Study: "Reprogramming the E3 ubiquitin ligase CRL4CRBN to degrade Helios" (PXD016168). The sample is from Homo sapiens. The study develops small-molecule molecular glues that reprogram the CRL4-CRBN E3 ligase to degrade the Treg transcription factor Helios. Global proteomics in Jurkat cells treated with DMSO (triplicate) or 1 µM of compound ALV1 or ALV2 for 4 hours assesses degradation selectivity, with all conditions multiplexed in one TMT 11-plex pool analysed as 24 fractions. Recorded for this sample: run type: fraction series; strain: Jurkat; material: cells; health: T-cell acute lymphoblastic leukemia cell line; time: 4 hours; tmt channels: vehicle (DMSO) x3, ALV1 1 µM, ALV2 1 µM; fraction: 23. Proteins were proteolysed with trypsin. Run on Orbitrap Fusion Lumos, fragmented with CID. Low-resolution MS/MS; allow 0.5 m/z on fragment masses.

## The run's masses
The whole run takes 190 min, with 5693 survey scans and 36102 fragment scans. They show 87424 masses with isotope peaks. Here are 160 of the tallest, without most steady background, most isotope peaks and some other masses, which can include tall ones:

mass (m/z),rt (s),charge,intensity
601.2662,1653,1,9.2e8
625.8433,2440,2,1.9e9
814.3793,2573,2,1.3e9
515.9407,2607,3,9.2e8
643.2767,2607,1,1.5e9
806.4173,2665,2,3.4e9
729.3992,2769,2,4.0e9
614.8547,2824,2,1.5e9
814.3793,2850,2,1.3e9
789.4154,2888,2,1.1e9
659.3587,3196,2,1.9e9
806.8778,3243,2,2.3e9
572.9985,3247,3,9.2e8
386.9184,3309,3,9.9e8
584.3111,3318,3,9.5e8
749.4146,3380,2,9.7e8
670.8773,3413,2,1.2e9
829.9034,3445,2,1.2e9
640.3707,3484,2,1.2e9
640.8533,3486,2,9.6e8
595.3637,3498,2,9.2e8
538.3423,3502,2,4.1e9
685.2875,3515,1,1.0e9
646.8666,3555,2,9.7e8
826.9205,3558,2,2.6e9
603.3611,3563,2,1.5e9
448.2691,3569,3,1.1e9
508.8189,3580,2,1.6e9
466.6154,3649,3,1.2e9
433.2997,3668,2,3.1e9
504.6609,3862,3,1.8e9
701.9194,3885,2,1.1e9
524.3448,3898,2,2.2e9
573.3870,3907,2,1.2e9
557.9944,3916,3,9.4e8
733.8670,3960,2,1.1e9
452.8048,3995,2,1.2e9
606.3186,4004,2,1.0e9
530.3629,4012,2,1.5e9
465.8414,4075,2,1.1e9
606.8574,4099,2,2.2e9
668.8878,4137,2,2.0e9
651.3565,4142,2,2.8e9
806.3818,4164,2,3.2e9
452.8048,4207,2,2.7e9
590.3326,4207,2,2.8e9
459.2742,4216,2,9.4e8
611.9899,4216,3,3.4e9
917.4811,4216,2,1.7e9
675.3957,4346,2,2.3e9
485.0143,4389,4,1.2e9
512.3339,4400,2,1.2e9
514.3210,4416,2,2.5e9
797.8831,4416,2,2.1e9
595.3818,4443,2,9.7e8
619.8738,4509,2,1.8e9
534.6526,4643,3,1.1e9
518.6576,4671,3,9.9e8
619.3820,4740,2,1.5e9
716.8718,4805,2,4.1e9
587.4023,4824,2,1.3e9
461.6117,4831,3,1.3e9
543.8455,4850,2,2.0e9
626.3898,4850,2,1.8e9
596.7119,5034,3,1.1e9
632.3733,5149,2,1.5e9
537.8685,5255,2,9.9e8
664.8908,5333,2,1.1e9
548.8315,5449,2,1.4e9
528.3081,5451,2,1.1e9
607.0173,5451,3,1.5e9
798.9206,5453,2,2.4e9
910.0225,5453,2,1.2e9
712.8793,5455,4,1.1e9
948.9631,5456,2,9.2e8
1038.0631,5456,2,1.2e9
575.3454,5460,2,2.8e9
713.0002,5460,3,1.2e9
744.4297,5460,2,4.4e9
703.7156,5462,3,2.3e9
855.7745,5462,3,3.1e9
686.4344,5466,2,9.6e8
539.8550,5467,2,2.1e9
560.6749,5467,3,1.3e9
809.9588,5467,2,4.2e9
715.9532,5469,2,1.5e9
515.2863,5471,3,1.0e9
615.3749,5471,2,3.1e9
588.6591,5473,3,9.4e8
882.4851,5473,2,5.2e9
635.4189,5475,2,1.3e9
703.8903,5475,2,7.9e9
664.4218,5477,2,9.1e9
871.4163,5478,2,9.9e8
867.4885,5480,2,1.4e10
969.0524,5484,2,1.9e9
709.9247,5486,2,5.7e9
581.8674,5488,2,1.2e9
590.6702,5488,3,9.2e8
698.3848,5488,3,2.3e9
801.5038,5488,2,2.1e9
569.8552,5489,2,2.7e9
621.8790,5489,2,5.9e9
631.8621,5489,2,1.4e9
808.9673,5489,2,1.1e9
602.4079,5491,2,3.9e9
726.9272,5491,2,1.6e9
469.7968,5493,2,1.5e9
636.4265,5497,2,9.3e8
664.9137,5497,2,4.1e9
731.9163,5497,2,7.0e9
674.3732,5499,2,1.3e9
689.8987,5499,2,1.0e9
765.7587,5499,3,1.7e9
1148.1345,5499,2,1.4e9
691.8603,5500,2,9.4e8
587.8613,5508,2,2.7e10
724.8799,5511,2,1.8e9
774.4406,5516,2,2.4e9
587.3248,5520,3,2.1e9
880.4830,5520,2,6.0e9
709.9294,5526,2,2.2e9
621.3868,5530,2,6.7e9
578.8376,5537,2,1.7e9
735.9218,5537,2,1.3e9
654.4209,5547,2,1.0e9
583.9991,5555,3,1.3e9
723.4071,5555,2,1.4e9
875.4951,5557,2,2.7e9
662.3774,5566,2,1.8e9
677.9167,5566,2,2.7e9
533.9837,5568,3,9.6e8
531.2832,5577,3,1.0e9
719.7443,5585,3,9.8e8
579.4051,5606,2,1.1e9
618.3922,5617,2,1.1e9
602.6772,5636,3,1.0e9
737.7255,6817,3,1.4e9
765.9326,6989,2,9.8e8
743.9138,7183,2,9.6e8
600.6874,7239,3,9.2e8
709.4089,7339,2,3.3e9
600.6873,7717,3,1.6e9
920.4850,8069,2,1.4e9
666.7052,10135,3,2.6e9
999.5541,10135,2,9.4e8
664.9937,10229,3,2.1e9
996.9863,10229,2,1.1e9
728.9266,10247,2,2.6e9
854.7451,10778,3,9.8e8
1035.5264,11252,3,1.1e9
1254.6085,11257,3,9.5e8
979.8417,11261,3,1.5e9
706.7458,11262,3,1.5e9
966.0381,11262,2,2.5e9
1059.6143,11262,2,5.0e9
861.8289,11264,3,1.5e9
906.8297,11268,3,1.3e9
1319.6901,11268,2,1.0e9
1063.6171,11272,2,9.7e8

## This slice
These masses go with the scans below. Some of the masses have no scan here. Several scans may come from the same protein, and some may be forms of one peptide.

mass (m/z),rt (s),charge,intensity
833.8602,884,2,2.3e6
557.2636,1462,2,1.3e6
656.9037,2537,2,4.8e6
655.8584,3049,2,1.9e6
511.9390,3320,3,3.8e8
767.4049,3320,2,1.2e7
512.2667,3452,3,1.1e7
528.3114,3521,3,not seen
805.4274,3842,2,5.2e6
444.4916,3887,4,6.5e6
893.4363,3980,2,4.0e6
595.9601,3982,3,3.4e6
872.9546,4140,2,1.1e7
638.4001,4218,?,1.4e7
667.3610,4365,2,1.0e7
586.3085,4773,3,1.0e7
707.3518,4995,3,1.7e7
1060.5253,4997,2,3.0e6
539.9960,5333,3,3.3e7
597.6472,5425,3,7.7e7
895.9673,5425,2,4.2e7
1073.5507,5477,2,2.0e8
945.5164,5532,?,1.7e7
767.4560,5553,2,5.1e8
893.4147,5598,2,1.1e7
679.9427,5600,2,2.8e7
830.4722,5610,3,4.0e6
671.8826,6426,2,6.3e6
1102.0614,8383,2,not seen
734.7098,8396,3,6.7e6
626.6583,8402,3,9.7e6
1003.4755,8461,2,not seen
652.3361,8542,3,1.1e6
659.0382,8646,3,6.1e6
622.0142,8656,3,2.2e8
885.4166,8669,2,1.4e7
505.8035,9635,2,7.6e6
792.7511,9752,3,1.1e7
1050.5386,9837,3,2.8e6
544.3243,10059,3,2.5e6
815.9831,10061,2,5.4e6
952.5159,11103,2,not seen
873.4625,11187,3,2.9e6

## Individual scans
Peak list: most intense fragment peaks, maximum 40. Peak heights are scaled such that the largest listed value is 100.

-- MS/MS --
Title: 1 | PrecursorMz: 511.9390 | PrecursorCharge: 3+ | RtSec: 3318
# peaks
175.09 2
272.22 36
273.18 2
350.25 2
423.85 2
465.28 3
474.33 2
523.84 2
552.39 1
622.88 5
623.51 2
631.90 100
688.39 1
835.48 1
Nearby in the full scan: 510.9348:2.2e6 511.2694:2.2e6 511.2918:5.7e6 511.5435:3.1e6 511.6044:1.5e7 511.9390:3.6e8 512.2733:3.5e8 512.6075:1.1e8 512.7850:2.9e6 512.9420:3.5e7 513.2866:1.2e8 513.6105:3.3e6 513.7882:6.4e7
Possible sequences:
* (+229.16)-ANHFFTVTDPR (prob. 0.99)
Protein: Sideroflexin-1 (SFXN1, Q9H9B4)
Identified fragments: 272.22 is y2+, 350.25 is b4++, 465.28 is b6-H2O++, 552.39 is b3+, 622.88 is b9-H2O++, 631.90 is b9++, 688.39 is y6+, 835.48 is y7+

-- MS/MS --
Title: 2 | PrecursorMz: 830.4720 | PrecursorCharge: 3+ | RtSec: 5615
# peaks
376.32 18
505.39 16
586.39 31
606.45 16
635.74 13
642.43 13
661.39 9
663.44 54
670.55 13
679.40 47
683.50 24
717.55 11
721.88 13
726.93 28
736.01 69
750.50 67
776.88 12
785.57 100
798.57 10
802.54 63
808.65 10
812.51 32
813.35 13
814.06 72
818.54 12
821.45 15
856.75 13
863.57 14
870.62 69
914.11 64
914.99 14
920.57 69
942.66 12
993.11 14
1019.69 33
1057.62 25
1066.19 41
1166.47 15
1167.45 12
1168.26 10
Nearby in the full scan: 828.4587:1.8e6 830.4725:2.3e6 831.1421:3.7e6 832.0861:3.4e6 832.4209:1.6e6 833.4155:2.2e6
Possible sequences:
* (+229.16)-EPRPPSYTISIVGLSGTEK(+229.16) (prob. 0.99)
Protein: Rho GTPase-activating protein 5 (ARHGAP5, Q13017)
Identified fragments: 376.32 is y1+, 505.39 is y2+, 606.45 is y3+, 635.74 is b9++, 663.44 is y4+, 670.55 is b10-H2O++, 679.40 is b10++, 717.55 is y12++, 726.93 is b11-H2O++, 736.01 is b11++, 750.50 is y5+, 785.57 is b12++, 814.06 is b13++, 863.57 is y6+, 870.62 is b14++, 914.11 is b15++, 920.57 is y7+, 942.66 is b16++, 993.11 is b17++, 1019.69 is y8+, 1066.19 is y18++

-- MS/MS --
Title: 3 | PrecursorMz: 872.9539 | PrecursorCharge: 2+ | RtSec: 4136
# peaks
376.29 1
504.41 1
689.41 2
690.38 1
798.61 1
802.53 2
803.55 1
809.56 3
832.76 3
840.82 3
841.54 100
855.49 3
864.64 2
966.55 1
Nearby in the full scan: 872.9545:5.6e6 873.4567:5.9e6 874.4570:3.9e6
Possible sequences:
* (+229.16)-MAQELYM(+15.99)EQK(+229.16) (prob. 0.90)
Protein: Eukaryotic translation initiation factor 3 subunit B (EIF3B, P55884)
Identified fragments: 376.29 is y1+, 504.41 is y2+, 689.41 is b4+, 802.53 is b5+

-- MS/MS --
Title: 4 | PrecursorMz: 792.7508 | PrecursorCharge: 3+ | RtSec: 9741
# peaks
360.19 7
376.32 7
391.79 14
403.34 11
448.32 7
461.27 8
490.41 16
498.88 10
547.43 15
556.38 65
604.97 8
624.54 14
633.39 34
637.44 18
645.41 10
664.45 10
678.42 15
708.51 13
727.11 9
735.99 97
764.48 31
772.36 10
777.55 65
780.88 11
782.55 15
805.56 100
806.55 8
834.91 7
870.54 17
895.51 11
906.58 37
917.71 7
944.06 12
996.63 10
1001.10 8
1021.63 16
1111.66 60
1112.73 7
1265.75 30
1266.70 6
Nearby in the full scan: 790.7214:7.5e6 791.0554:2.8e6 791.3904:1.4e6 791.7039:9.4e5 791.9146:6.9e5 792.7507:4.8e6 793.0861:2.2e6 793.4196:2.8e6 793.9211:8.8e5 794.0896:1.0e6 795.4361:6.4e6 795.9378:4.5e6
Possible sequences:
* (+229.16)-PNFGHLTDPFDTPAFNK(+229.16) (prob. 0.99)
Protein: Nardilysin (NRDC, O43847)
Identified fragments: 376.32 is y1+, 391.79 is b5++, 403.34 is y5++, 448.32 is b6++, 490.41 is y2+, 498.88 is b7++, 547.43 is b8-H2O++, 556.38 is b8++, 604.97 is b9++, 624.54 is y9-H2O++, 633.39 is y9++, 637.44 is y3+, 645.41 is b4+, 678.42 is b10++, 708.51 is y4+, 727.11 is b11-H2O++, 735.99 is b11++, 764.48 is b5-H2O+, 777.55 is b12-H2O++, 782.55 is b5+, 805.56 is y5+, 806.55 is y5+ 13C, 834.91 is b13++, 870.54 is b14++, 906.58 is y6+, 944.06 is b15++, 996.63 is b7+, 1001.10 is b16++, 1021.63 is y7+, 1111.66 is b8+, 1112.73 is b8+ 13C, 1265.75 is y9+, 1266.70 is y9+ 13C

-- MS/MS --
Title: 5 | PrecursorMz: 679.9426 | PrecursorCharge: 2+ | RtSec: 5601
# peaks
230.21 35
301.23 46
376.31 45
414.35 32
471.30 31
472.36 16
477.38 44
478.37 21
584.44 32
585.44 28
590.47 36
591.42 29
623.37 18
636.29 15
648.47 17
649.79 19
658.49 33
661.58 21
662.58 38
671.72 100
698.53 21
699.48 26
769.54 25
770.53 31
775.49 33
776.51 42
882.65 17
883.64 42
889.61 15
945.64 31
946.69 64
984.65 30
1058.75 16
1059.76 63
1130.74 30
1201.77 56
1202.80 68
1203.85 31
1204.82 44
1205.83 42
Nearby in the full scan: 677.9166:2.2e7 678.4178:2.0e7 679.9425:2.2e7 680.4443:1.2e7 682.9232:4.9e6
Possible sequences:
* (+229.16)-ALGLNALTK(+229.16) (prob. 0.99)
Protein: Sideroflexin-1 (SFXN1, Q9H9B4)
Identified fragments: 301.23 is b1+, 376.31 is y1+, 414.35 is b2+, 471.30 is b3+, 477.38 is y2+, 584.44 is b4+, 590.47 is y3+, 661.58 is y4+, 698.53 is b5+, 769.54 is b6+, 775.49 is y5+, 882.65 is b7+, 945.64 is y7+, 1058.75 is y8+

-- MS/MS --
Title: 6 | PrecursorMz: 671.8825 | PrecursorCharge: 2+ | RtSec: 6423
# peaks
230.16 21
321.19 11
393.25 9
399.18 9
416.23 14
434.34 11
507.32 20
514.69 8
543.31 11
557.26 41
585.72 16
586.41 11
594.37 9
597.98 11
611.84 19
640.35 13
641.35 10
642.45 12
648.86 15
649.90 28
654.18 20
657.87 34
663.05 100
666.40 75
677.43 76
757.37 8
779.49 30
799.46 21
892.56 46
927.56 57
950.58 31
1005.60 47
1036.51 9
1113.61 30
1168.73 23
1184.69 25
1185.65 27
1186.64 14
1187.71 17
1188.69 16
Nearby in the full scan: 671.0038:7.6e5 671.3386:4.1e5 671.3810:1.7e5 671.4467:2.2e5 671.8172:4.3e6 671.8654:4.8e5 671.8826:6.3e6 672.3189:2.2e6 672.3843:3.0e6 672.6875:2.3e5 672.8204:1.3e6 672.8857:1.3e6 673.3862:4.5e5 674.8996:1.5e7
Possible sequences:
* (+229.16)-YGTDLLLYR (prob. 0.99)
Protein: tRNA-splicing endonuclease subunit Sen2 (TSEN2, Q8NCE0)
Identified fragments: 321.19 is y2-NH3+, 393.25 is b1+, 434.34 is y3-NH3+, 663.05 is precursor-H2O++, 666.40 is b4+, 677.43 is y5+, 779.49 is b5+, 892.56 is b6+, 950.58 is y8+, 1005.60 is b7+, 1168.73 is b8+

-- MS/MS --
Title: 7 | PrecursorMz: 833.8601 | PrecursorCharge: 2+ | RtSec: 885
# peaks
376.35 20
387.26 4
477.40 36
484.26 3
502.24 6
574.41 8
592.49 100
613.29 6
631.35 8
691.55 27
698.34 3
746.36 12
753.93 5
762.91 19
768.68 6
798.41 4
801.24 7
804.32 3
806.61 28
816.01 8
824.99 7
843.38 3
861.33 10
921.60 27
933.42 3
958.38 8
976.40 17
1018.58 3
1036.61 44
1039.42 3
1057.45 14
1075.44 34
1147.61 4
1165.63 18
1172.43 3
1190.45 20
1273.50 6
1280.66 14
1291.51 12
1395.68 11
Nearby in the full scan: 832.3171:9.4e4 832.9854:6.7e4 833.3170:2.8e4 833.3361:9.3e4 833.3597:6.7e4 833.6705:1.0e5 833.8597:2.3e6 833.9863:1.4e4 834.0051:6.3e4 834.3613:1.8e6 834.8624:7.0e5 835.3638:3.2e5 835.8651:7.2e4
Possible sequences:
* AAEDDEDDDVDTK(+229.16) (prob. 0.99)
Protein: Prothymosin alpha (PTMA, P06454)
Identified fragments: 376.35 is y1+, 387.26 is b4+, 477.40 is y2+, 484.26 is b5-H2O+, 502.24 is b5+, 592.49 is y3+, 613.29 is b6-H2O+, 631.35 is b6+, 691.55 is y4+, 698.34 is y10++, 746.36 is b7+, 753.93 is y11-H2O++, 762.91 is y11++, 798.41 is y12++, 806.61 is y5+, 824.99 is precursor-H2O++, 843.38 is b8-H2O+, 861.33 is b8+, 921.60 is y6+, 958.38 is b9-H2O+, 976.40 is b9+, 1018.58 is y7-H2O+, 1036.61 is y7+, 1057.45 is b10-H2O+, 1075.44 is b10+, 1147.61 is y8-H2O+, 1165.63 is y8+, 1172.43 is b11-H2O+, 1190.45 is b11+, 1273.50 is b12-H2O+, 1280.66 is y9+, 1291.51 is b12+, 1395.68 is y10+

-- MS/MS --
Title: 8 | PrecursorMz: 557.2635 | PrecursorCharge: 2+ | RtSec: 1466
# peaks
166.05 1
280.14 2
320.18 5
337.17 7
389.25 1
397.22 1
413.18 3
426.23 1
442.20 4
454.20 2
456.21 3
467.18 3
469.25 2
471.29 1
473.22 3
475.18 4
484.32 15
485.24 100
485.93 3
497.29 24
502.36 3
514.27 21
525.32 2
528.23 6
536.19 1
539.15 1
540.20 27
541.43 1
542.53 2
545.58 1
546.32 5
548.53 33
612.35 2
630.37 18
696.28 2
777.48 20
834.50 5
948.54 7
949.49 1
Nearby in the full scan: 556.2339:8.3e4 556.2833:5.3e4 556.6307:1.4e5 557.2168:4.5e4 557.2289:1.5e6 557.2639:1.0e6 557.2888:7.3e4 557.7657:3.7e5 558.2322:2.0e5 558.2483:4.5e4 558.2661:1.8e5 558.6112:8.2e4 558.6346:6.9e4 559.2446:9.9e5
Possible sequences:
* (+229.16)-SGQGAFGNM(+15.99) (prob. 0.99)
Protein: Large ribosomal subunit protein uL4 (RPL4, P36578)
Identified fragments: 280.14 is y2+, 320.18 is y3-NH3+, 337.17 is y3+, 467.18 is y4-NH3+, 484.32 is b3-H2O+ or y4+, 485.24 is b3-NH3+, 502.36 is b3+, 548.53 is precursor-H2O++, 630.37 is b5+, 777.48 is b6+, 834.50 is b7+, 948.54 is b8+, 949.49 is b8+ 13C

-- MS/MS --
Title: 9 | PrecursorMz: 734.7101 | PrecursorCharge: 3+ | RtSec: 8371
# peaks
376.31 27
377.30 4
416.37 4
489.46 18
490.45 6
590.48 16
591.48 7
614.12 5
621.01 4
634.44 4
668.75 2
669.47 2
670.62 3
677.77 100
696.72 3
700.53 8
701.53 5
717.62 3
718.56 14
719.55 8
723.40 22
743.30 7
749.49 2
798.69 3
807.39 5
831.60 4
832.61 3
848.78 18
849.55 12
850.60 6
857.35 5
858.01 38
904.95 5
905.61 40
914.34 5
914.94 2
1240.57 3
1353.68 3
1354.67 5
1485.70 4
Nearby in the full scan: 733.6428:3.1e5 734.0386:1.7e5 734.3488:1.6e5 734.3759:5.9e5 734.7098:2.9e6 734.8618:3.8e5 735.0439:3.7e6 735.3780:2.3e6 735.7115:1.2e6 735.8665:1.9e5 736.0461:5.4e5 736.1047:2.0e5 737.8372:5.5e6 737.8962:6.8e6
Possible sequences:
* (+229.16)-QYLDC(+57.02)C(+57.02)GNLMQTLK(+229.16) (prob. 0.99)
Protein: Gamma-tubulin complex component 5 (TUBGCP5, Q96RT8)
Identified fragments: 376.31 is y1+, 377.30 is y1+ 13C, 489.46 is y2+, 490.45 is y2+ 13C, 590.48 is y3+, 591.48 is y3+ 13C, 621.01 is b8++, 634.44 is b3+, 677.77 is b9++, 700.53 is y4-H2O+, 718.56 is y4+, 719.55 is y4+ 13C, 749.49 is b4+, 831.60 is y5-H2O+, 849.55 is y5+, 850.60 is y5+ 13C, 857.35 is b12++, 904.95 is b13-H2O++, 1240.57 is b8+, 1353.68 is b9+

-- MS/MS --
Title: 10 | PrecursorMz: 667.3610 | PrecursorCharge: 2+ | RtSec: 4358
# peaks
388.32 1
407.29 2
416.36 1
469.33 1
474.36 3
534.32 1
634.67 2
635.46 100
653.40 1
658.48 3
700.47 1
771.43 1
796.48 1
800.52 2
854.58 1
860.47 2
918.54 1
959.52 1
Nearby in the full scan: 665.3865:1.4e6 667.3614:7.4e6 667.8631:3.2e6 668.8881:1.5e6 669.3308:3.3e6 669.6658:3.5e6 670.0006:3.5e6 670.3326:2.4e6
Possible sequences:
* (+229.16)-WM(+15.99)APEVVTR (prob. 0.90)
Protein: Serine/threonine-protein kinase PAK 2 (PAK2, Q13177) (or a close relative)
Identified fragments: 474.36 is y4+, 658.48 is precursor-H2O++, 860.47 is b5+, 959.52 is b6+

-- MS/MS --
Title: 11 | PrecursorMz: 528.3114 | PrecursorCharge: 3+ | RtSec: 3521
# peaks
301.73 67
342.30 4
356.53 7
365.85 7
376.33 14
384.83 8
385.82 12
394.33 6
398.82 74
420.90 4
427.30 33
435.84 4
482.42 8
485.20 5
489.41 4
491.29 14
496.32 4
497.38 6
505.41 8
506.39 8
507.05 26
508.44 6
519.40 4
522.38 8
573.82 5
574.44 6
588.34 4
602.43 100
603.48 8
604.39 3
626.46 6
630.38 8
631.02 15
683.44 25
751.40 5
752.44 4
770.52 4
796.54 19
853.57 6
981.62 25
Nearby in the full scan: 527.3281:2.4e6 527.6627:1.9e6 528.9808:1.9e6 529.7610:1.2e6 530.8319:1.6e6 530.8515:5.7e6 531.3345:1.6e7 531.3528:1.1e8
Possible sequences:
* (+229.16)-APVEGIGQPEK(+229.16) (prob. 0.99)
Protein: SPRY domain-containing protein 4 (SPRYD4, Q8WW59)
Identified fragments: 301.73 is y3++, 342.30 is b5++, 365.85 is y4++, 376.33 is y1+, 394.33 is y5++, 398.82 is b6++, 427.30 is b7++, 482.42 is b8-H2O++, 491.29 is b8++, 497.38 is b3+, 505.41 is y2+, 602.43 is y3+, 603.48 is y3+ 13C, 626.46 is b4+, 683.44 is b5+, 770.52 is y5-NH3+, 796.54 is b6+, 853.57 is b7+, 981.62 is b8+

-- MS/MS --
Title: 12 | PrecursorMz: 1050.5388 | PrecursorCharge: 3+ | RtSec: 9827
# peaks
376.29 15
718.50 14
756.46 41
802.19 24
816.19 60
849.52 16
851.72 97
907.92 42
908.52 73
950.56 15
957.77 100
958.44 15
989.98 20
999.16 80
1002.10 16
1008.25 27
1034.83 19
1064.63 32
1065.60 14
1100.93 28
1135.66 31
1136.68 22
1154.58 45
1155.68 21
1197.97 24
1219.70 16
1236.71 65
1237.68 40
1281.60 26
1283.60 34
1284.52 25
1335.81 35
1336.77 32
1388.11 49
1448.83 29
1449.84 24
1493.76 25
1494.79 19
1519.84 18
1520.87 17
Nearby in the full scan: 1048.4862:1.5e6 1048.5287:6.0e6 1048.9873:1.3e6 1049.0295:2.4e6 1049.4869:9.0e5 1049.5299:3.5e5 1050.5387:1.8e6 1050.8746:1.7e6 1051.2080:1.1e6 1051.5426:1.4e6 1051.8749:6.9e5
Possible sequences: no confident match

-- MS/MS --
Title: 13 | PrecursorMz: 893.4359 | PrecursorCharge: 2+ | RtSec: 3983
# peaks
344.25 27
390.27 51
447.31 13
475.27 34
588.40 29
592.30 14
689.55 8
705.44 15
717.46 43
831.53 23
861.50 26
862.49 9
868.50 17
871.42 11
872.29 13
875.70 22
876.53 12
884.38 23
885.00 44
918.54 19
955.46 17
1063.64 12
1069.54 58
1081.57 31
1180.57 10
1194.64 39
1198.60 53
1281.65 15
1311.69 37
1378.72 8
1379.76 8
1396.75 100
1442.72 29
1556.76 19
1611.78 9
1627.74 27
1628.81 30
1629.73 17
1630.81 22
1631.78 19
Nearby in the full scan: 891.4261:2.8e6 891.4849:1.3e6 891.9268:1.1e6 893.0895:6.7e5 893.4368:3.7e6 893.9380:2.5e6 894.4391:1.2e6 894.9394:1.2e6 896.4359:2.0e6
Possible sequences:
* (+229.16)-NMIENSYLSDNTR (prob. 0.99)
Protein: Rho GTPase-activating protein 5 (ARHGAP5, Q13017)
Identified fragments: 344.25 is b1+, 390.27 is y3+, 447.31 is a2+, 475.27 is b2+, 588.40 is b3+, 592.30 is y5+, 689.55 is a4+, 705.44 is y6+, 717.46 is b4+, 831.53 is b5+, 868.50 is y7+, 884.38 is precursor-H2O++, 918.54 is b6+, 955.46 is y8+, 1063.64 is b7-H2O+, 1069.54 is y9+, 1081.57 is b7+, 1180.57 is y10-H2O+, 1194.64 is b8+, 1198.60 is y10+, 1281.65 is b9+, 1311.69 is y11+, 1378.72 is b10-H2O+, 1379.76 is b10-H2O+ 13C, 1396.75 is b10+, 1442.72 is y12+, 1611.78 is b12+

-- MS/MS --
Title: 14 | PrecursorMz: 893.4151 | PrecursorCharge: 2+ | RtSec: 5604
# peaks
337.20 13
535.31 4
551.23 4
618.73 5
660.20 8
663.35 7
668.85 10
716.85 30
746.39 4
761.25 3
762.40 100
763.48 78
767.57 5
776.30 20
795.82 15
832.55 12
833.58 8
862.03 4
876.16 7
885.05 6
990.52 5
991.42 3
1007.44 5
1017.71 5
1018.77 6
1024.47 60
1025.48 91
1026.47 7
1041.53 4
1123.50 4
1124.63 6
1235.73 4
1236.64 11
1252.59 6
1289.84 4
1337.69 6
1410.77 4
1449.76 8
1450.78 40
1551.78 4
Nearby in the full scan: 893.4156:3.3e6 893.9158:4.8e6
Possible sequences:
* (+229.16)-M(+15.99)SAQVPMNMTITGC(+57.02) (prob. 0.90)
Protein: Sideroflexin-1 (SFXN1, Q9H9B4) (or a close relative)
Identified fragments: 337.20 is y3+, 535.31 is b3+, 551.23 is y5+, 663.35 is b4+, 762.40 is b5+, 990.52 is b7+, 991.42 is b7+ 13C, 1007.44 is y9-NH3+, 1024.47 is y9+, 1123.50 is y10+, 1235.73 is b9+, 1449.76 is b11+

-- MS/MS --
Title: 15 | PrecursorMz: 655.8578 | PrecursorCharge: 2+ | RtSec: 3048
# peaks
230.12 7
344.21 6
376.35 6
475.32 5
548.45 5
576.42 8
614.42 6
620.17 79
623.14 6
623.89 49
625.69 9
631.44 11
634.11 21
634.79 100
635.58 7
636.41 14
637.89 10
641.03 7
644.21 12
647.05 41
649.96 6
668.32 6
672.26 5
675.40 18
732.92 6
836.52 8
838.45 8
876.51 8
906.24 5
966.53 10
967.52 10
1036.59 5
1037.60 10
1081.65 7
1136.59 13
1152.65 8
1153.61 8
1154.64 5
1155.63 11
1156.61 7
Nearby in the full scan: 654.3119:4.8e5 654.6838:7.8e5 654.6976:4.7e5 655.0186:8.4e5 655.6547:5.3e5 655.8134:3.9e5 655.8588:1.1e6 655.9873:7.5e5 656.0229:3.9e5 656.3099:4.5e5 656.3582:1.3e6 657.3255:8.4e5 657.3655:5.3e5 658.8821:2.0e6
Possible sequences:
* (+229.16)-NMTVYQAVR (prob. 0.99)
Protein: E3 ubiquitin-protein ligase TRIP12 (TRIP12, Q14669)
Identified fragments: 344.21 is b1+, 475.32 is b2+, 548.45 is a3+, 576.42 is b3+, 636.41 is y5+, 647.05 is precursor-H2O++, 675.40 is b4+, 836.52 is y7+, 838.45 is b5+, 966.53 is b6+, 967.52 is y8+, 1037.60 is b7+, 1136.59 is b8+

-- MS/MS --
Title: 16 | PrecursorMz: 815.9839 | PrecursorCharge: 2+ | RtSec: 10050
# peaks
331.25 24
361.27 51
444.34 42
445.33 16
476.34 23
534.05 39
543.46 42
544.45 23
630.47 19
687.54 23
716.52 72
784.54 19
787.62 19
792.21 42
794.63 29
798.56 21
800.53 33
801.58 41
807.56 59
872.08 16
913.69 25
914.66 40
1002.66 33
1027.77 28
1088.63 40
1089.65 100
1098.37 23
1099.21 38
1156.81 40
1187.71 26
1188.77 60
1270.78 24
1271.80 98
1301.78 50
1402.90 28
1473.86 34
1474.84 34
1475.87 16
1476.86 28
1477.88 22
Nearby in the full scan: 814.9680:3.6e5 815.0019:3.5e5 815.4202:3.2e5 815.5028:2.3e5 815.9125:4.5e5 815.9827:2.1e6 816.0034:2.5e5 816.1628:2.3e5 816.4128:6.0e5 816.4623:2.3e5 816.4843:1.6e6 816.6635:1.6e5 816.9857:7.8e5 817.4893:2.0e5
Possible sequences:
* (+229.16)-TLVSGLLLEDSVR (prob. 0.99)
Protein: Forkhead box protein O3B (FOXO3B, A0A2Z4LIS9)
Identified fragments: 331.25 is b1+, 361.27 is y3+, 444.34 is b2+, 445.33 is b2+ 13C, 476.34 is y4+, 543.46 is b3+, 630.47 is b4+, 687.54 is b5+, 800.53 is b6+, 913.69 is b7+, 1088.63 is y10+, 1187.71 is y11+, 1270.78 is b10+

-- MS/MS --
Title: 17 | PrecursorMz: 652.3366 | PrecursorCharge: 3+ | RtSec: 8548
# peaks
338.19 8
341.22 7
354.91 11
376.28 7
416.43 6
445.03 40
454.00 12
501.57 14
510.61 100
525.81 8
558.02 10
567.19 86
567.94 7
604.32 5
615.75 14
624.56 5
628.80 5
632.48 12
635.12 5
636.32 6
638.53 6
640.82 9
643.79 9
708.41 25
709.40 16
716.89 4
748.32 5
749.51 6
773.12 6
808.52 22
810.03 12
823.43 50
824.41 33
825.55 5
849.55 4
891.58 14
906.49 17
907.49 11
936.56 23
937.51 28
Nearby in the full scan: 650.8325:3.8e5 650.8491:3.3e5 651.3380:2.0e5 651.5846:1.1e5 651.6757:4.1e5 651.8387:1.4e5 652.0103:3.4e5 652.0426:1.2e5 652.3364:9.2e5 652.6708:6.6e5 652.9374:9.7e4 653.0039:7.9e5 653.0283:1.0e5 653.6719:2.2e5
Possible sequences:
* (+229.16)-MSASAATGILDPC(+57.02)IYR (prob. 0.90)
Protein: EEIG family member 2 (EEIG2, Q5T8I3)
Identified fragments: 338.19 is y2+, 354.91 is y5++, 445.03 is b8-H2O++, 454.00 is b8++, 501.57 is b9-H2O++, 510.61 is b9++, 558.02 is b10-H2O++, 567.19 is b10++, 604.32 is y10++, 624.56 is b11++, 708.41 is y5+, 748.32 is b6+, 823.43 is y6+, 824.41 is y6+ 13C, 849.55 is b7+, 906.49 is b8+, 907.49 is b8+ 13C, 936.56 is y7+

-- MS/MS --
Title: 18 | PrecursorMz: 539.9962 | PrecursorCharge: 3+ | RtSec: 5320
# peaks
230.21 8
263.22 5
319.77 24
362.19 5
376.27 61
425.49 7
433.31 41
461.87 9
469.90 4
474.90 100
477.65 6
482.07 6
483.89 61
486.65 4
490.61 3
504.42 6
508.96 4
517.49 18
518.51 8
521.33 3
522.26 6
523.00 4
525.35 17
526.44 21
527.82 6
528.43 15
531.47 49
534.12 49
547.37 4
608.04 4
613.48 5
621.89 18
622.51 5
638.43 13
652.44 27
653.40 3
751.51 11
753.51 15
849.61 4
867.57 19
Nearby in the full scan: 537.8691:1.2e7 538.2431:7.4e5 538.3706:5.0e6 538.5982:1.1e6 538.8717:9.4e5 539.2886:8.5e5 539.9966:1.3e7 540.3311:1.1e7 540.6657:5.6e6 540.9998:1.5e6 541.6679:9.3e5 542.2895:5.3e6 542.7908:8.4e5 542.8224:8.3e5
Possible sequences:
* (+229.16)-ASHLLNTLYK(+229.16) (prob. 0.99)
Protein: Gamma-tubulin complex component 5 (TUBGCP5, Q96RT8)
Identified fragments: 263.22 is b3++, 319.77 is b4++, 376.27 is y1+, 433.31 is b6++, 474.90 is b7-H2O++, 483.89 is b7++, 521.33 is y2-H2O+, 522.26 is y2-NH3+, 525.35 is b3+, 531.47 is b8-H2O++, 534.12 is precursor-H2O+++, 547.37 is y7++, 621.89 is b9++, 638.43 is b4+, 652.44 is y3+, 653.40 is y3+ 13C, 751.51 is b5+, 753.51 is y4+, 867.57 is y5+

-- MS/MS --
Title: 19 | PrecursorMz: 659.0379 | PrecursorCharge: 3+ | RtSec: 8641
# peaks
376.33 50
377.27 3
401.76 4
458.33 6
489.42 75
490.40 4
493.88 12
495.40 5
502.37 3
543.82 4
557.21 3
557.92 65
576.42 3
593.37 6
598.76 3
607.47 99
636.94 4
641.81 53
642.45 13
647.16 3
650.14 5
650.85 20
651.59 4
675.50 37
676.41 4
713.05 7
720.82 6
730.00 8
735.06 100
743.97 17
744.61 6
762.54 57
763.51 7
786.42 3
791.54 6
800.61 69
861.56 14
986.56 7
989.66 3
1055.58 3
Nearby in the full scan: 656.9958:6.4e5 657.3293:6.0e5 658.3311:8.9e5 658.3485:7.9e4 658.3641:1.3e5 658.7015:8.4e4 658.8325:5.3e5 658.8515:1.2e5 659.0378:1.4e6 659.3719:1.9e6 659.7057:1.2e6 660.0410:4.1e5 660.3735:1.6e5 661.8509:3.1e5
Possible sequences:
* (+229.16)-HQFC(+57.02)LAQVSWIK(+229.16) (prob. 0.99)
Protein: T-cell surface glycoprotein CD1e, membrane-associated (CD1E, P15812)
Identified fragments: 376.33 is y1+, 377.27 is y1+ 13C, 401.76 is b4++, 458.33 is b5++, 489.42 is y2+, 490.40 is y2+ 13C, 493.88 is b6++, 557.92 is b7++, 607.47 is b8++, 642.45 is b3+, 650.85 is b9++, 675.50 is y3+, 676.41 is y3+ 13C, 735.06 is b10-H2O++, 743.97 is b10++, 762.54 is y4+, 763.51 is y4+ 13C, 800.61 is b11++, 861.56 is y5+, 986.56 is b6+, 989.66 is y6+

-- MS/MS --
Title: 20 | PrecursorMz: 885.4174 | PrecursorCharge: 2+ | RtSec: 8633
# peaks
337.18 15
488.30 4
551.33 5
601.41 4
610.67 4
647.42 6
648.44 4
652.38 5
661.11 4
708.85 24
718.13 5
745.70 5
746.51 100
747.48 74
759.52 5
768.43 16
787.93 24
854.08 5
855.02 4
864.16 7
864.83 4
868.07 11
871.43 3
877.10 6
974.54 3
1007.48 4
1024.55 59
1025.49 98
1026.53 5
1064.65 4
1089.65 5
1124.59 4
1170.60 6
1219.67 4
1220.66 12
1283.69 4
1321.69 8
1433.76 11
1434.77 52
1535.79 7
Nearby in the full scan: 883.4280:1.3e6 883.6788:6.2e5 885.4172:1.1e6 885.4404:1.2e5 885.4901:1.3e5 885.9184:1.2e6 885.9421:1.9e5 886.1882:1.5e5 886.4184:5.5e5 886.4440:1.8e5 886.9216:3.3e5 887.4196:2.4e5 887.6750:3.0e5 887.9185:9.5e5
Against scan 14, the neutral mass is about 16.00 Da lighter. Recurring here: that scan's y3+, y5+ and y9+. Shifted by that mass: that scan's b4+ to 647.42, b5+ to 746.51, b7+ to 974.54, b9+ to 1219.67, b11+ to 1433.76.
Possible sequences:
* (+229.16)-MSAQVPMNMTITGC(+57.02) (prob. 0.80)
* none of these (prob. 0.20)
Protein: Sideroflexin-1 (SFXN1, Q9H9B4) (or a close relative), if the peptide is right
Identified fragments: 337.18 is y3+, 551.33 is y5+, 647.42 is b4+, 746.51 is b5+, 974.54 is b7+, 1007.48 is y9-NH3+, 1024.55 is y9+, 1219.67 is b9+, 1433.76 is b11+

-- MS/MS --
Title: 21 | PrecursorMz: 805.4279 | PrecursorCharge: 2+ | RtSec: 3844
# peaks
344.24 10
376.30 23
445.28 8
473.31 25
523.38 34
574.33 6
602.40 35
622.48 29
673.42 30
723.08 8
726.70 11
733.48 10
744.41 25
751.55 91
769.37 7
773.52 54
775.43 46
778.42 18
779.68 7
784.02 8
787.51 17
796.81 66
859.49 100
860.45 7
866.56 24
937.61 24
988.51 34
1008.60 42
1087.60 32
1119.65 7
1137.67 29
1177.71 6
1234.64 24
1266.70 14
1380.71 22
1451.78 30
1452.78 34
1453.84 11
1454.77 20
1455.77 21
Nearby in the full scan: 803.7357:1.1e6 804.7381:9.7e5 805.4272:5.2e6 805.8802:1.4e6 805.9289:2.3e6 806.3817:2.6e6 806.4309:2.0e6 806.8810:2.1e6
Possible sequences:
* (+229.16)-NEEAADEVFK(+229.16) (prob. 0.99)
Protein: Tyrosine-protein kinase ABL1 (ABL1, P00519)
Identified fragments: 344.24 is b1+, 376.30 is y1+, 445.28 is a2+, 473.31 is b2+, 523.38 is y2+, 574.33 is a3+, 602.40 is b3+, 622.48 is y3+, 673.42 is b4+, 733.48 is y4-H2O+, 744.41 is b5+, 751.55 is y4+, 796.81 is precursor-H2O++, 859.49 is b6+, 860.45 is b6+ 13C, 866.56 is y5+, 937.61 is y6+, 988.51 is b7+, 1008.60 is y7+, 1087.60 is b8+, 1119.65 is y8-H2O+, 1137.67 is y8+, 1234.64 is b9+, 1266.70 is y9+

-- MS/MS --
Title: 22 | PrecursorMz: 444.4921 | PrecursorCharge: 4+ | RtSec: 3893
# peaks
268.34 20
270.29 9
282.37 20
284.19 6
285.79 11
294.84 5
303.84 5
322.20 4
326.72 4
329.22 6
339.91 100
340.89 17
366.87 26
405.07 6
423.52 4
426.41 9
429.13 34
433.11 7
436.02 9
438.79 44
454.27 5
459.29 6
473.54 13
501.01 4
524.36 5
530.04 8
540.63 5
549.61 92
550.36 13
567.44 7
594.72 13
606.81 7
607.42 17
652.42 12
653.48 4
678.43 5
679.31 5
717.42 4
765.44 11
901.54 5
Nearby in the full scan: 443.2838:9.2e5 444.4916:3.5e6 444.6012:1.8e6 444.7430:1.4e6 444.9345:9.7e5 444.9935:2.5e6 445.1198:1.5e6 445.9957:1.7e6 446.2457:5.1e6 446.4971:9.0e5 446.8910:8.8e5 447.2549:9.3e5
Possible sequences:
* (+229.16)-VPHDPVALEEHFR (prob. 0.99)
Protein: Switch-associated protein 70 (SWAP70, Q9UH65)
Identified fragments: 282.37 is b3++, 294.84 is y4++, 322.20 is y2+, 329.22 is b1+, 339.91 is b4++, 366.87 is y9+++, 426.41 is b2+, 429.13 is b6-H2O++, 459.29 is y3+, 473.54 is b7++, 501.01 is y8++, 530.04 is b8++, 549.61 is y9++, 594.72 is b9++, 606.81 is y10++, 678.43 is b4+, 717.42 is y5+, 901.54 is y7+

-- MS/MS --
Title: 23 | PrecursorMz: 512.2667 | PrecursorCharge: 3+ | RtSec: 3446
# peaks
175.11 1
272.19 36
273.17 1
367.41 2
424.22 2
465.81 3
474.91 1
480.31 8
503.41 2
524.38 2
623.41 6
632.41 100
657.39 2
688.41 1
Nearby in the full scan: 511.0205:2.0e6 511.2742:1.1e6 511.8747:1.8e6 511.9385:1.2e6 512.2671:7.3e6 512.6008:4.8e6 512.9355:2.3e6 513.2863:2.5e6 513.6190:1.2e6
Possible sequences:
* (+229.16)-AN(+0.98)HFFTVTDPR (prob. 0.90)
Protein: Sideroflexin-1 (SFXN1, Q9H9B4)
Identified fragments: 272.19 is y2+, 465.81 is b6-H2O++, 623.41 is b9-H2O++, 632.41 is b9++, 688.41 is y6+

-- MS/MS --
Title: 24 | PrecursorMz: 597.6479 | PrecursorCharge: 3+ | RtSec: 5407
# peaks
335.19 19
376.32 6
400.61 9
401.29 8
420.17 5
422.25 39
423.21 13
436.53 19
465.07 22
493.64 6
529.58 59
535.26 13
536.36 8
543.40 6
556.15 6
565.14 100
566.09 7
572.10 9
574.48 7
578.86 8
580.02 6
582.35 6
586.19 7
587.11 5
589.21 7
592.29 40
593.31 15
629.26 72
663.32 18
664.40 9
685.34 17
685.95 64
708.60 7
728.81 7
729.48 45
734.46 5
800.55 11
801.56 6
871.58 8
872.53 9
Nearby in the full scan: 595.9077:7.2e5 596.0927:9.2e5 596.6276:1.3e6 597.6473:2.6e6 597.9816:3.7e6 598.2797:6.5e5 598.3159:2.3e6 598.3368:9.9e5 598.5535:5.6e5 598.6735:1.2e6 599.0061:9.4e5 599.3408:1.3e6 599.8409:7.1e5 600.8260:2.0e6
Possible sequences:
* (+229.16)-ATLDVAAGEAAGLSC(+57.02)R (prob. 0.99)
Protein: T-cell surface glycoprotein CD1e, membrane-associated (CD1E, P15812)
Identified fragments: 335.19 is y2+, 422.25 is y3+, 423.21 is y3+ 13C, 436.53 is b7++, 465.07 is b8++, 529.58 is b9++, 535.26 is y4+, 565.14 is b10++, 592.29 is y5+, 593.31 is y5+ 13C, 629.26 is b12++, 663.32 is y6+, 664.40 is y6+ 13C, 685.34 is b13++, 729.48 is b5+, 734.46 is y7+, 800.55 is b6+, 801.56 is b6+ 13C, 871.58 is b7+

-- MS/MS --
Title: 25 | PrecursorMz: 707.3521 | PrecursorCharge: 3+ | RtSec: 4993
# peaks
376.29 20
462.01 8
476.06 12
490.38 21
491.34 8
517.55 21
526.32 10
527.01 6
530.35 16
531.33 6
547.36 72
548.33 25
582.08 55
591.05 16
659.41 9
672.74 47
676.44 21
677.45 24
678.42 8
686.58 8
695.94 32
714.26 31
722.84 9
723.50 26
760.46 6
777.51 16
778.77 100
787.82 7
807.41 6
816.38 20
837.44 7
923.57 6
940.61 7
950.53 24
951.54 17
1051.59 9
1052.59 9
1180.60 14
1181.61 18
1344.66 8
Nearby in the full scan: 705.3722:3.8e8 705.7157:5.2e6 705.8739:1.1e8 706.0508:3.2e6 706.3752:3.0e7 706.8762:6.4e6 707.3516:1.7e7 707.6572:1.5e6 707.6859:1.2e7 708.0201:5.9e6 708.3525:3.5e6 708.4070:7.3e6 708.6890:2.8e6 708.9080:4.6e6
Possible sequences:
* (+229.16)-TC(+57.02)SVC(+57.02)ITEYTEGNK(+229.16) (prob. 0.99)
Protein: E3 ubiquitin-protein ligase RLIM (RLIM, Q9NVW2)
Identified fragments: 376.29 is y1+, 490.38 is y2+, 491.34 is b2+, 517.55 is b7-H2O++, 526.32 is b7++ or y7-H2O++, 530.35 is y3-NH3+, 531.33 is y3-NH3+ 13C, 547.36 is y3+, 548.33 is y3+ 13C, 582.08 is b8-H2O++, 591.05 is b8++, 659.41 is b4-H2O+ or y4-NH3+, 672.74 is b9++, 676.44 is y4+, 677.45 is b4+, 678.42 is b4+ 13C, 722.84 is b10++ or y10++, 760.46 is y5-NH3+, 777.51 is y5+, 778.77 is b11-H2O++, 787.82 is b11++, 837.44 is b5+, 923.57 is y6-NH3+, 940.61 is y6+, 950.53 is b6+, 951.54 is b6+ 13C, 1051.59 is b7+, 1052.59 is y7-NH3+, 1180.60 is b8+

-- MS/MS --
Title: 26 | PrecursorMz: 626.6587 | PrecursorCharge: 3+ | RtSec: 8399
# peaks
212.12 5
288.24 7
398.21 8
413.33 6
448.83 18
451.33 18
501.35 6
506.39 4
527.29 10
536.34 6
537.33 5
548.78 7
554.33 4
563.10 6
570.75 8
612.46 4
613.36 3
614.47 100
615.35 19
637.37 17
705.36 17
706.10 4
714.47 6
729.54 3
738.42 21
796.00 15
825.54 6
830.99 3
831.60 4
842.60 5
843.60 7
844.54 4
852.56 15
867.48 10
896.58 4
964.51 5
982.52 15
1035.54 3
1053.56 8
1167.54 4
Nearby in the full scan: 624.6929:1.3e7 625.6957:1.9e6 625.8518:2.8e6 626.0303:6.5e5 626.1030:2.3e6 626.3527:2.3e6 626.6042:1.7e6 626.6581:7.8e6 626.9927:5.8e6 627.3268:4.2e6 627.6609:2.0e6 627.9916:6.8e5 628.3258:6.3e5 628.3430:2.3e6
Possible sequences:
* (+229.16)-GDVLPNADETWYLR (prob. 0.99)
Protein: T-cell surface glycoprotein CD1e, membrane-associated (CD1E, P15812)
Identified fragments: 288.24 is y2+, 448.83 is b7++, 451.33 is y3+, 501.35 is b3+, 506.39 is b8++, 527.29 is y8++, 570.75 is b9++, 612.46 is b10-H2O++, 614.47 is b4+, 615.35 is b4+ 13C, 637.37 is y4+, 705.36 is b11-H2O++, 714.47 is b11++, 738.42 is y5+, 796.00 is b12++, 825.54 is b6+, 843.60 is b13-H2O++, 852.56 is b13++, 867.48 is y6+, 896.58 is b7+, 964.51 is y7-H2O+, 982.52 is y7+, 1035.54 is y8-H2O+, 1053.56 is y8+, 1167.54 is y9+

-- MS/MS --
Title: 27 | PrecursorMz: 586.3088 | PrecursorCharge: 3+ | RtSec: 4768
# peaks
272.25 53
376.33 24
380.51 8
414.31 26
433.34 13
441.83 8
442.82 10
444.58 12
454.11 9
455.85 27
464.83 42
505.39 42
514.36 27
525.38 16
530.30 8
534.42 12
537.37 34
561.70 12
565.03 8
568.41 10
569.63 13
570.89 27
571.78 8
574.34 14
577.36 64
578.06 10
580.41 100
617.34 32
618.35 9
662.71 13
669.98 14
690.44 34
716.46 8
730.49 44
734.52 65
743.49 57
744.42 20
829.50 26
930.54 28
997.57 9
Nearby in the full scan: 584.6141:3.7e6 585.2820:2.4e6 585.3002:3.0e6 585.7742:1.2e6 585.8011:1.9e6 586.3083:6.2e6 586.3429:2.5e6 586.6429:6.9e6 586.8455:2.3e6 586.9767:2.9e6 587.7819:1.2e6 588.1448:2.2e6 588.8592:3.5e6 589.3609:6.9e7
Possible sequences:
* (+229.16)-MSEIHTVLSEEPR (prob. 0.99)
Protein: Rho GTPase-activating protein 5 (ARHGAP5, Q13017)
Identified fragments: 272.25 is y2+, 414.31 is b5++, 455.85 is b6-H2O++, 464.83 is b6++, 505.39 is b7-H2O++, 514.36 is b7++, 525.38 is y9-H2O++, 530.30 is y4+, 534.42 is y9++, 570.89 is b8++, 577.36 is b3+, 580.41 is precursor-H2O+++, 617.34 is y5+, 618.35 is y5+ 13C, 669.98 is b10-H2O++, 690.44 is b4+, 730.49 is y6+, 734.52 is b11-H2O++, 743.49 is b11++, 829.50 is y7+, 930.54 is y8+

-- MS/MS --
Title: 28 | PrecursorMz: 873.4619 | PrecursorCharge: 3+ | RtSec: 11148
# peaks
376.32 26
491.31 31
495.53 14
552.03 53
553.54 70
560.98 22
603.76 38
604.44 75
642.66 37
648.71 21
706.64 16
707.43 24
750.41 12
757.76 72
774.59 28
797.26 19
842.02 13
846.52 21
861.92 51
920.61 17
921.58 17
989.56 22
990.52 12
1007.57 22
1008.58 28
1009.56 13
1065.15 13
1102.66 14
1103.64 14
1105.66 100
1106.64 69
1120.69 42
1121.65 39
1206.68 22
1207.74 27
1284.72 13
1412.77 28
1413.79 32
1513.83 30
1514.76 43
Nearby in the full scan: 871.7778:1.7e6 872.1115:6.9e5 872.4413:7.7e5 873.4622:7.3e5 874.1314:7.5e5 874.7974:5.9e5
Possible sequences:
* (+229.16)-M(+15.99)TLDTLSIYETPSM(+15.99)GLLDK(+229.16) (prob. 0.99)
Protein: Eukaryotic translation initiation factor 3 subunit B (EIF3B, P55884)
Identified fragments: 376.32 is y1+, 491.31 is y2+, 553.54 is y8++, 560.98 is b8++, 603.76 is y9++, 604.44 is y3+, 642.66 is b9++, 757.76 is b11++, 774.59 is y5+, 920.61 is b6+, 921.58 is y6+, 989.56 is b7-H2O+, 990.52 is b7-H2O+ 13C, 1007.57 is b7+, 1008.58 is y7+, 1009.56 is y7+ 13C, 1102.66 is b8-H2O+, 1103.64 is b8-NH3+, 1105.66 is y8+, 1106.64 is y8+ 13C, 1120.69 is b8+, 1206.68 is y9+, 1412.77 is b10+, 1513.83 is b11+

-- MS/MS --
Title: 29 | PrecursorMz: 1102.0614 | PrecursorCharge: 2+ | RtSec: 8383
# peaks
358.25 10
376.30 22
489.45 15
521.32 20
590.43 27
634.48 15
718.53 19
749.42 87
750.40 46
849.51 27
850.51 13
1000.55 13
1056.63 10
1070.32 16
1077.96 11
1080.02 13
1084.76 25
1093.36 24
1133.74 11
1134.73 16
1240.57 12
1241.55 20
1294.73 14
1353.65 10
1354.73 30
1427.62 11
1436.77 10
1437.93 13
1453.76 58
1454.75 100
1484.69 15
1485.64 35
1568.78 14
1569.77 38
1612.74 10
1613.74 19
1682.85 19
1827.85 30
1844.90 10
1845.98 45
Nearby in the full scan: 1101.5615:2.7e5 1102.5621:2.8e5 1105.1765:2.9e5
Possible sequences:
* (+229.16)-QYLDC(+57.02)C(+57.02)GNLMQTLK(+229.16) as its M+1 isotope (prob. 0.99)
Protein: Gamma-tubulin complex component 5 (TUBGCP5, Q96RT8)
Identified fragments: 358.25 is b1+, 376.30 is y1+, 489.45 is y2+, 521.32 is b2+, 590.43 is y3+, 634.48 is b3+, 718.53 is y4+, 749.42 is b4+, 750.40 is b4+ 13C, 849.51 is y5+, 850.51 is y5+ 13C, 1093.36 is precursor-NH3++, 1133.74 is y8+, 1240.57 is b8+, 1353.65 is b9+, 1436.77 is y10-NH3+, 1453.76 is y10+, 1484.69 is b10+, 1568.78 is y11+, 1612.74 is b11+, 1827.85 is y13-NH3+, 1844.90 is y13+

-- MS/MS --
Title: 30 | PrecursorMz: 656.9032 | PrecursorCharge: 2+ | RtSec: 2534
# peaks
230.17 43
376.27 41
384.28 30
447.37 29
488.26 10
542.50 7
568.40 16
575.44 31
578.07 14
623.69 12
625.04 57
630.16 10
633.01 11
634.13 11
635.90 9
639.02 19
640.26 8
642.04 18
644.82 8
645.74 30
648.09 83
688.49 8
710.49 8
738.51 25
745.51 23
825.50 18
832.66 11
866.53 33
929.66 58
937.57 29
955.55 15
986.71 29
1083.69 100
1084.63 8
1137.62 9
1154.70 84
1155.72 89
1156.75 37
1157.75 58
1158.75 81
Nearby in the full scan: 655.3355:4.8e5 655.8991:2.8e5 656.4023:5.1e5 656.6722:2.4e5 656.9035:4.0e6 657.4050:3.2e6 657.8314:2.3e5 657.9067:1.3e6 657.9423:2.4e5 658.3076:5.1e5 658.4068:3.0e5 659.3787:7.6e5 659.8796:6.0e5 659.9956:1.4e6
Possible sequences:
* (+229.16)-PGPSGLQAK(+229.16) (prob. 0.99)
Protein: E3 ubiquitin-protein ligase TRIP12 (TRIP12, Q14669)
Identified fragments: 376.27 is y1+, 384.28 is b2+, 447.37 is y2+, 568.40 is b4+, 575.44 is y3+, 648.09 is precursor-H2O++, 688.49 is y4+, 710.49 is a6+, 738.51 is b6+, 745.51 is y5+, 832.66 is y6+, 866.53 is b7+, 929.66 is y7+, 937.57 is b8+, 986.71 is y8+

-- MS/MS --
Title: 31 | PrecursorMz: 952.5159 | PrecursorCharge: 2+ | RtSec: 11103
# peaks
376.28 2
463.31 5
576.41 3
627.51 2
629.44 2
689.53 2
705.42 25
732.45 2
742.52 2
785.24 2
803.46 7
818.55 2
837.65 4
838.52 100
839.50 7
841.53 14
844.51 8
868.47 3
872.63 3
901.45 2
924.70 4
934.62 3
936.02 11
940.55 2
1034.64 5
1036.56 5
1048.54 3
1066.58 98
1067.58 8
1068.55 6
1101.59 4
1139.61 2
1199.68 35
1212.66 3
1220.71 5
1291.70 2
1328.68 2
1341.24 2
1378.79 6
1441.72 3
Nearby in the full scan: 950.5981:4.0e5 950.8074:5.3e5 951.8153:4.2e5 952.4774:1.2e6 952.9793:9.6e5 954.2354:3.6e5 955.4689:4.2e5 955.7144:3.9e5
Possible sequences:
* ESPLVSAWSEELISK(+229.16) (prob. 0.90)
Protein: GDH/6PGL endoplasmic bifunctional protein (H6PD, O95479)
Identified fragments: 376.28 is y1+, 463.31 is y2+, 576.41 is y3+, 689.53 is y4+, 818.55 is y5+, 844.51 is y13++, 1034.64 is y7+, 1220.71 is y8+, 1291.70 is y9+, 1328.68 is b12+, 1378.79 is y10+, 1441.72 is b13+

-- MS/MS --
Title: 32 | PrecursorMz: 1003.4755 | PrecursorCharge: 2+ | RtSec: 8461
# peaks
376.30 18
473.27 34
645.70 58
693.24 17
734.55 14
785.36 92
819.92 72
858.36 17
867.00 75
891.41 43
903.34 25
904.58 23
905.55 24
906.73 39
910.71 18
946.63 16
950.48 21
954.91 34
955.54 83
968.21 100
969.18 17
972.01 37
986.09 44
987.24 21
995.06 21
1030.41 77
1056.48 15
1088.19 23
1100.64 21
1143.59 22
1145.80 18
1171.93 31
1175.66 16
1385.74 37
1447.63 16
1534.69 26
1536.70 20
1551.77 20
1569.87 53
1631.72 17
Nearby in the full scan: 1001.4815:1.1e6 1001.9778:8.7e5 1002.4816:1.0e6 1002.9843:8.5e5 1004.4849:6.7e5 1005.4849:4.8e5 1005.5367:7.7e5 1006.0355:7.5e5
Possible sequences:
* (+229.16)-M(+15.99)QDAEN(+0.98)VAVPEAAEER as its M+1 isotope (prob. 0.20)
* (+229.16)-TEQRDSAMYRC(+57.02)ASSL as its M+2 isotope (prob. 0.10)
* none of these (prob. 0.70)
Protein: Eukaryotic translation initiation factor 3 subunit B (EIF3B, P55884), if the peptide is right
Identified fragments under the best match: 693.24 is y13++, 1385.74 is y13+

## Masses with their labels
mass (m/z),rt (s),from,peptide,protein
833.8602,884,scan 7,AAEDDEDDDVDTK(+229.16),PTMA
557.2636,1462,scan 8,(+229.16)-SGQGAFGNM(+15.99),RPL4
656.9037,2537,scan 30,(+229.16)-PGPSGLQAK(+229.16),TRIP12
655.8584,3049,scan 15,(+229.16)-NMTVYQAVR,TRIP12
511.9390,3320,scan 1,(+229.16)-ANHFFTVTDPR,SFXN1
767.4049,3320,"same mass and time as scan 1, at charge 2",(+229.16)-ANHFFTVTDPR,SFXN1
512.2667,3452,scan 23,(+229.16)-AN(+0.98)HFFTVTDPR,SFXN1
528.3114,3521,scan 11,(+229.16)-APVEGIGQPEK(+229.16),SPRYD4
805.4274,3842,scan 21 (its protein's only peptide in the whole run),(+229.16)-NEEAADEVFK(+229.16),ABL1 (rests on one peptide)
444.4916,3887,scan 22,(+229.16)-VPHDPVALEEHFR,SWAP70
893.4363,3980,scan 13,(+229.16)-NMIENSYLSDNTR,ARHGAP5
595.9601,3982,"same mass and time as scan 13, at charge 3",(+229.16)-NMIENSYLSDNTR,ARHGAP5
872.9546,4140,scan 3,(+229.16)-MAQELYM(+15.99)EQK(+229.16),EIF3B
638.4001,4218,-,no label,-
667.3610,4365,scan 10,(+229.16)-WM(+15.99)APEVVTR,PAK2 (or a close relative)
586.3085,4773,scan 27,(+229.16)-MSEIHTVLSEEPR,ARHGAP5
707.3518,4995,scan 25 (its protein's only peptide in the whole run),(+229.16)-TC(+57.02)SVC(+57.02)ITEYTEGNK(+229.16),RLIM (rests on one peptide)
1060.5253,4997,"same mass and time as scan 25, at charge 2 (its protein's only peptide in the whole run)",(+229.16)-TC(+57.02)SVC(+57.02)ITEYTEGNK(+229.16),RLIM (rests on one peptide)
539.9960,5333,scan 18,(+229.16)-ASHLLNTLYK(+229.16),TUBGCP5
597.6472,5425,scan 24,(+229.16)-ATLDVAAGEAAGLSC(+57.02)R,CD1E
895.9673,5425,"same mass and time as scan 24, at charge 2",(+229.16)-ATLDVAAGEAAGLSC(+57.02)R,CD1E
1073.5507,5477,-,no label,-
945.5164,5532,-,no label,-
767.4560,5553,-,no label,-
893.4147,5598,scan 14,(+229.16)-M(+15.99)SAQVPMNMTITGC(+57.02),SFXN1 (or a close relative)
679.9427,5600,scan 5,(+229.16)-ALGLNALTK(+229.16),SFXN1
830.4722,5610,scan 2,(+229.16)-EPRPPSYTISIVGLSGTEK(+229.16),ARHGAP5
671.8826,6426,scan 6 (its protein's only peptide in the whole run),(+229.16)-YGTDLLLYR,TSEN2 (rests on one peptide)
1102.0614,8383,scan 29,(+229.16)-QYLDC(+57.02)C(+57.02)GNLMQTLK(+229.16) as its M+1 isotope,TUBGCP5
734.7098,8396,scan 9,(+229.16)-QYLDC(+57.02)C(+57.02)GNLMQTLK(+229.16),TUBGCP5
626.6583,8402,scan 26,(+229.16)-GDVLPNADETWYLR,CD1E
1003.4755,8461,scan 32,(+229.16)-M(+15.99)QDAEN(+0.98)VAVPEAAEER as its M+1 isotope (only a guess),"EIF3B, if the peptide is right"
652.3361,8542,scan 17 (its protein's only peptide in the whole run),(+229.16)-MSASAATGILDPC(+57.02)IYR,EEIG2 (rests on one peptide)
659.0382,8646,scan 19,(+229.16)-HQFC(+57.02)LAQVSWIK(+229.16),CD1E
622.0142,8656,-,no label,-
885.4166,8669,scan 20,(+229.16)-MSAQVPMNMTITGC(+57.02) (uncertain),"SFXN1 (or a close relative), if the peptide is right"
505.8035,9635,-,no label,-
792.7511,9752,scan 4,(+229.16)-PNFGHLTDPFDTPAFNK(+229.16),NRDC
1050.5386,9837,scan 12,no label,-
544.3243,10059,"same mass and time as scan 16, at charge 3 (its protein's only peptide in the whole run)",(+229.16)-TLVSGLLLEDSVR,FOXO3B (rests on one peptide)
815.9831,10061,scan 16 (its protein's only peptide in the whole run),(+229.16)-TLVSGLLLEDSVR,FOXO3B (rests on one peptide)
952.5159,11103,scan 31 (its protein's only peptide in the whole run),ESPLVSAWSEELISK(+229.16),H6PD (rests on one peptide)
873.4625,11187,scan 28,(+229.16)-M(+15.99)TLDTLSIYETPSM(+15.99)GLLDK(+229.16),EIF3B

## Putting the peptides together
- Scans 1, 5, 14 and 23: 3 peptides of Sideroflexin-1 (SFXN1, Q9H9B4). These scans cover residues 25-35, 93-106 and 162-170 of its 322 residues. 1 of the peptides could also come from a close relative. Scan 20 may belong here too.
- Scans 2, 13 and 27: 3 peptides of Rho GTPase-activating protein 5 (ARHGAP5, Q13017). These scans cover residues 7-25, 515-527 and 943-955 of its 1502 residues.
- Scans 3 and 28: 2 peptides of Eukaryotic translation initiation factor 3 subunit B (EIF3B, P55884). These scans cover residues 441-459 and 763-772 of its 814 residues. Scan 32 may belong here too.
- Scans 9, 18 and 29: 2 peptides of Gamma-tubulin complex component 5 (TUBGCP5, Q96RT8). These scans cover residues 433-442 and 698-711 of its 1024 residues.
- Scans 15 and 30: 2 peptides of E3 ubiquitin-protein ligase TRIP12 (TRIP12, Q14669). These scans cover residues 290-298 and 1356-1364 of its 1992 residues.
- Scans 19, 24 and 26: 3 peptides of T-cell surface glycoprotein CD1e, membrane-associated (CD1E, P15812). These scans cover residues 257-286 and 362-373 of its 388 residues.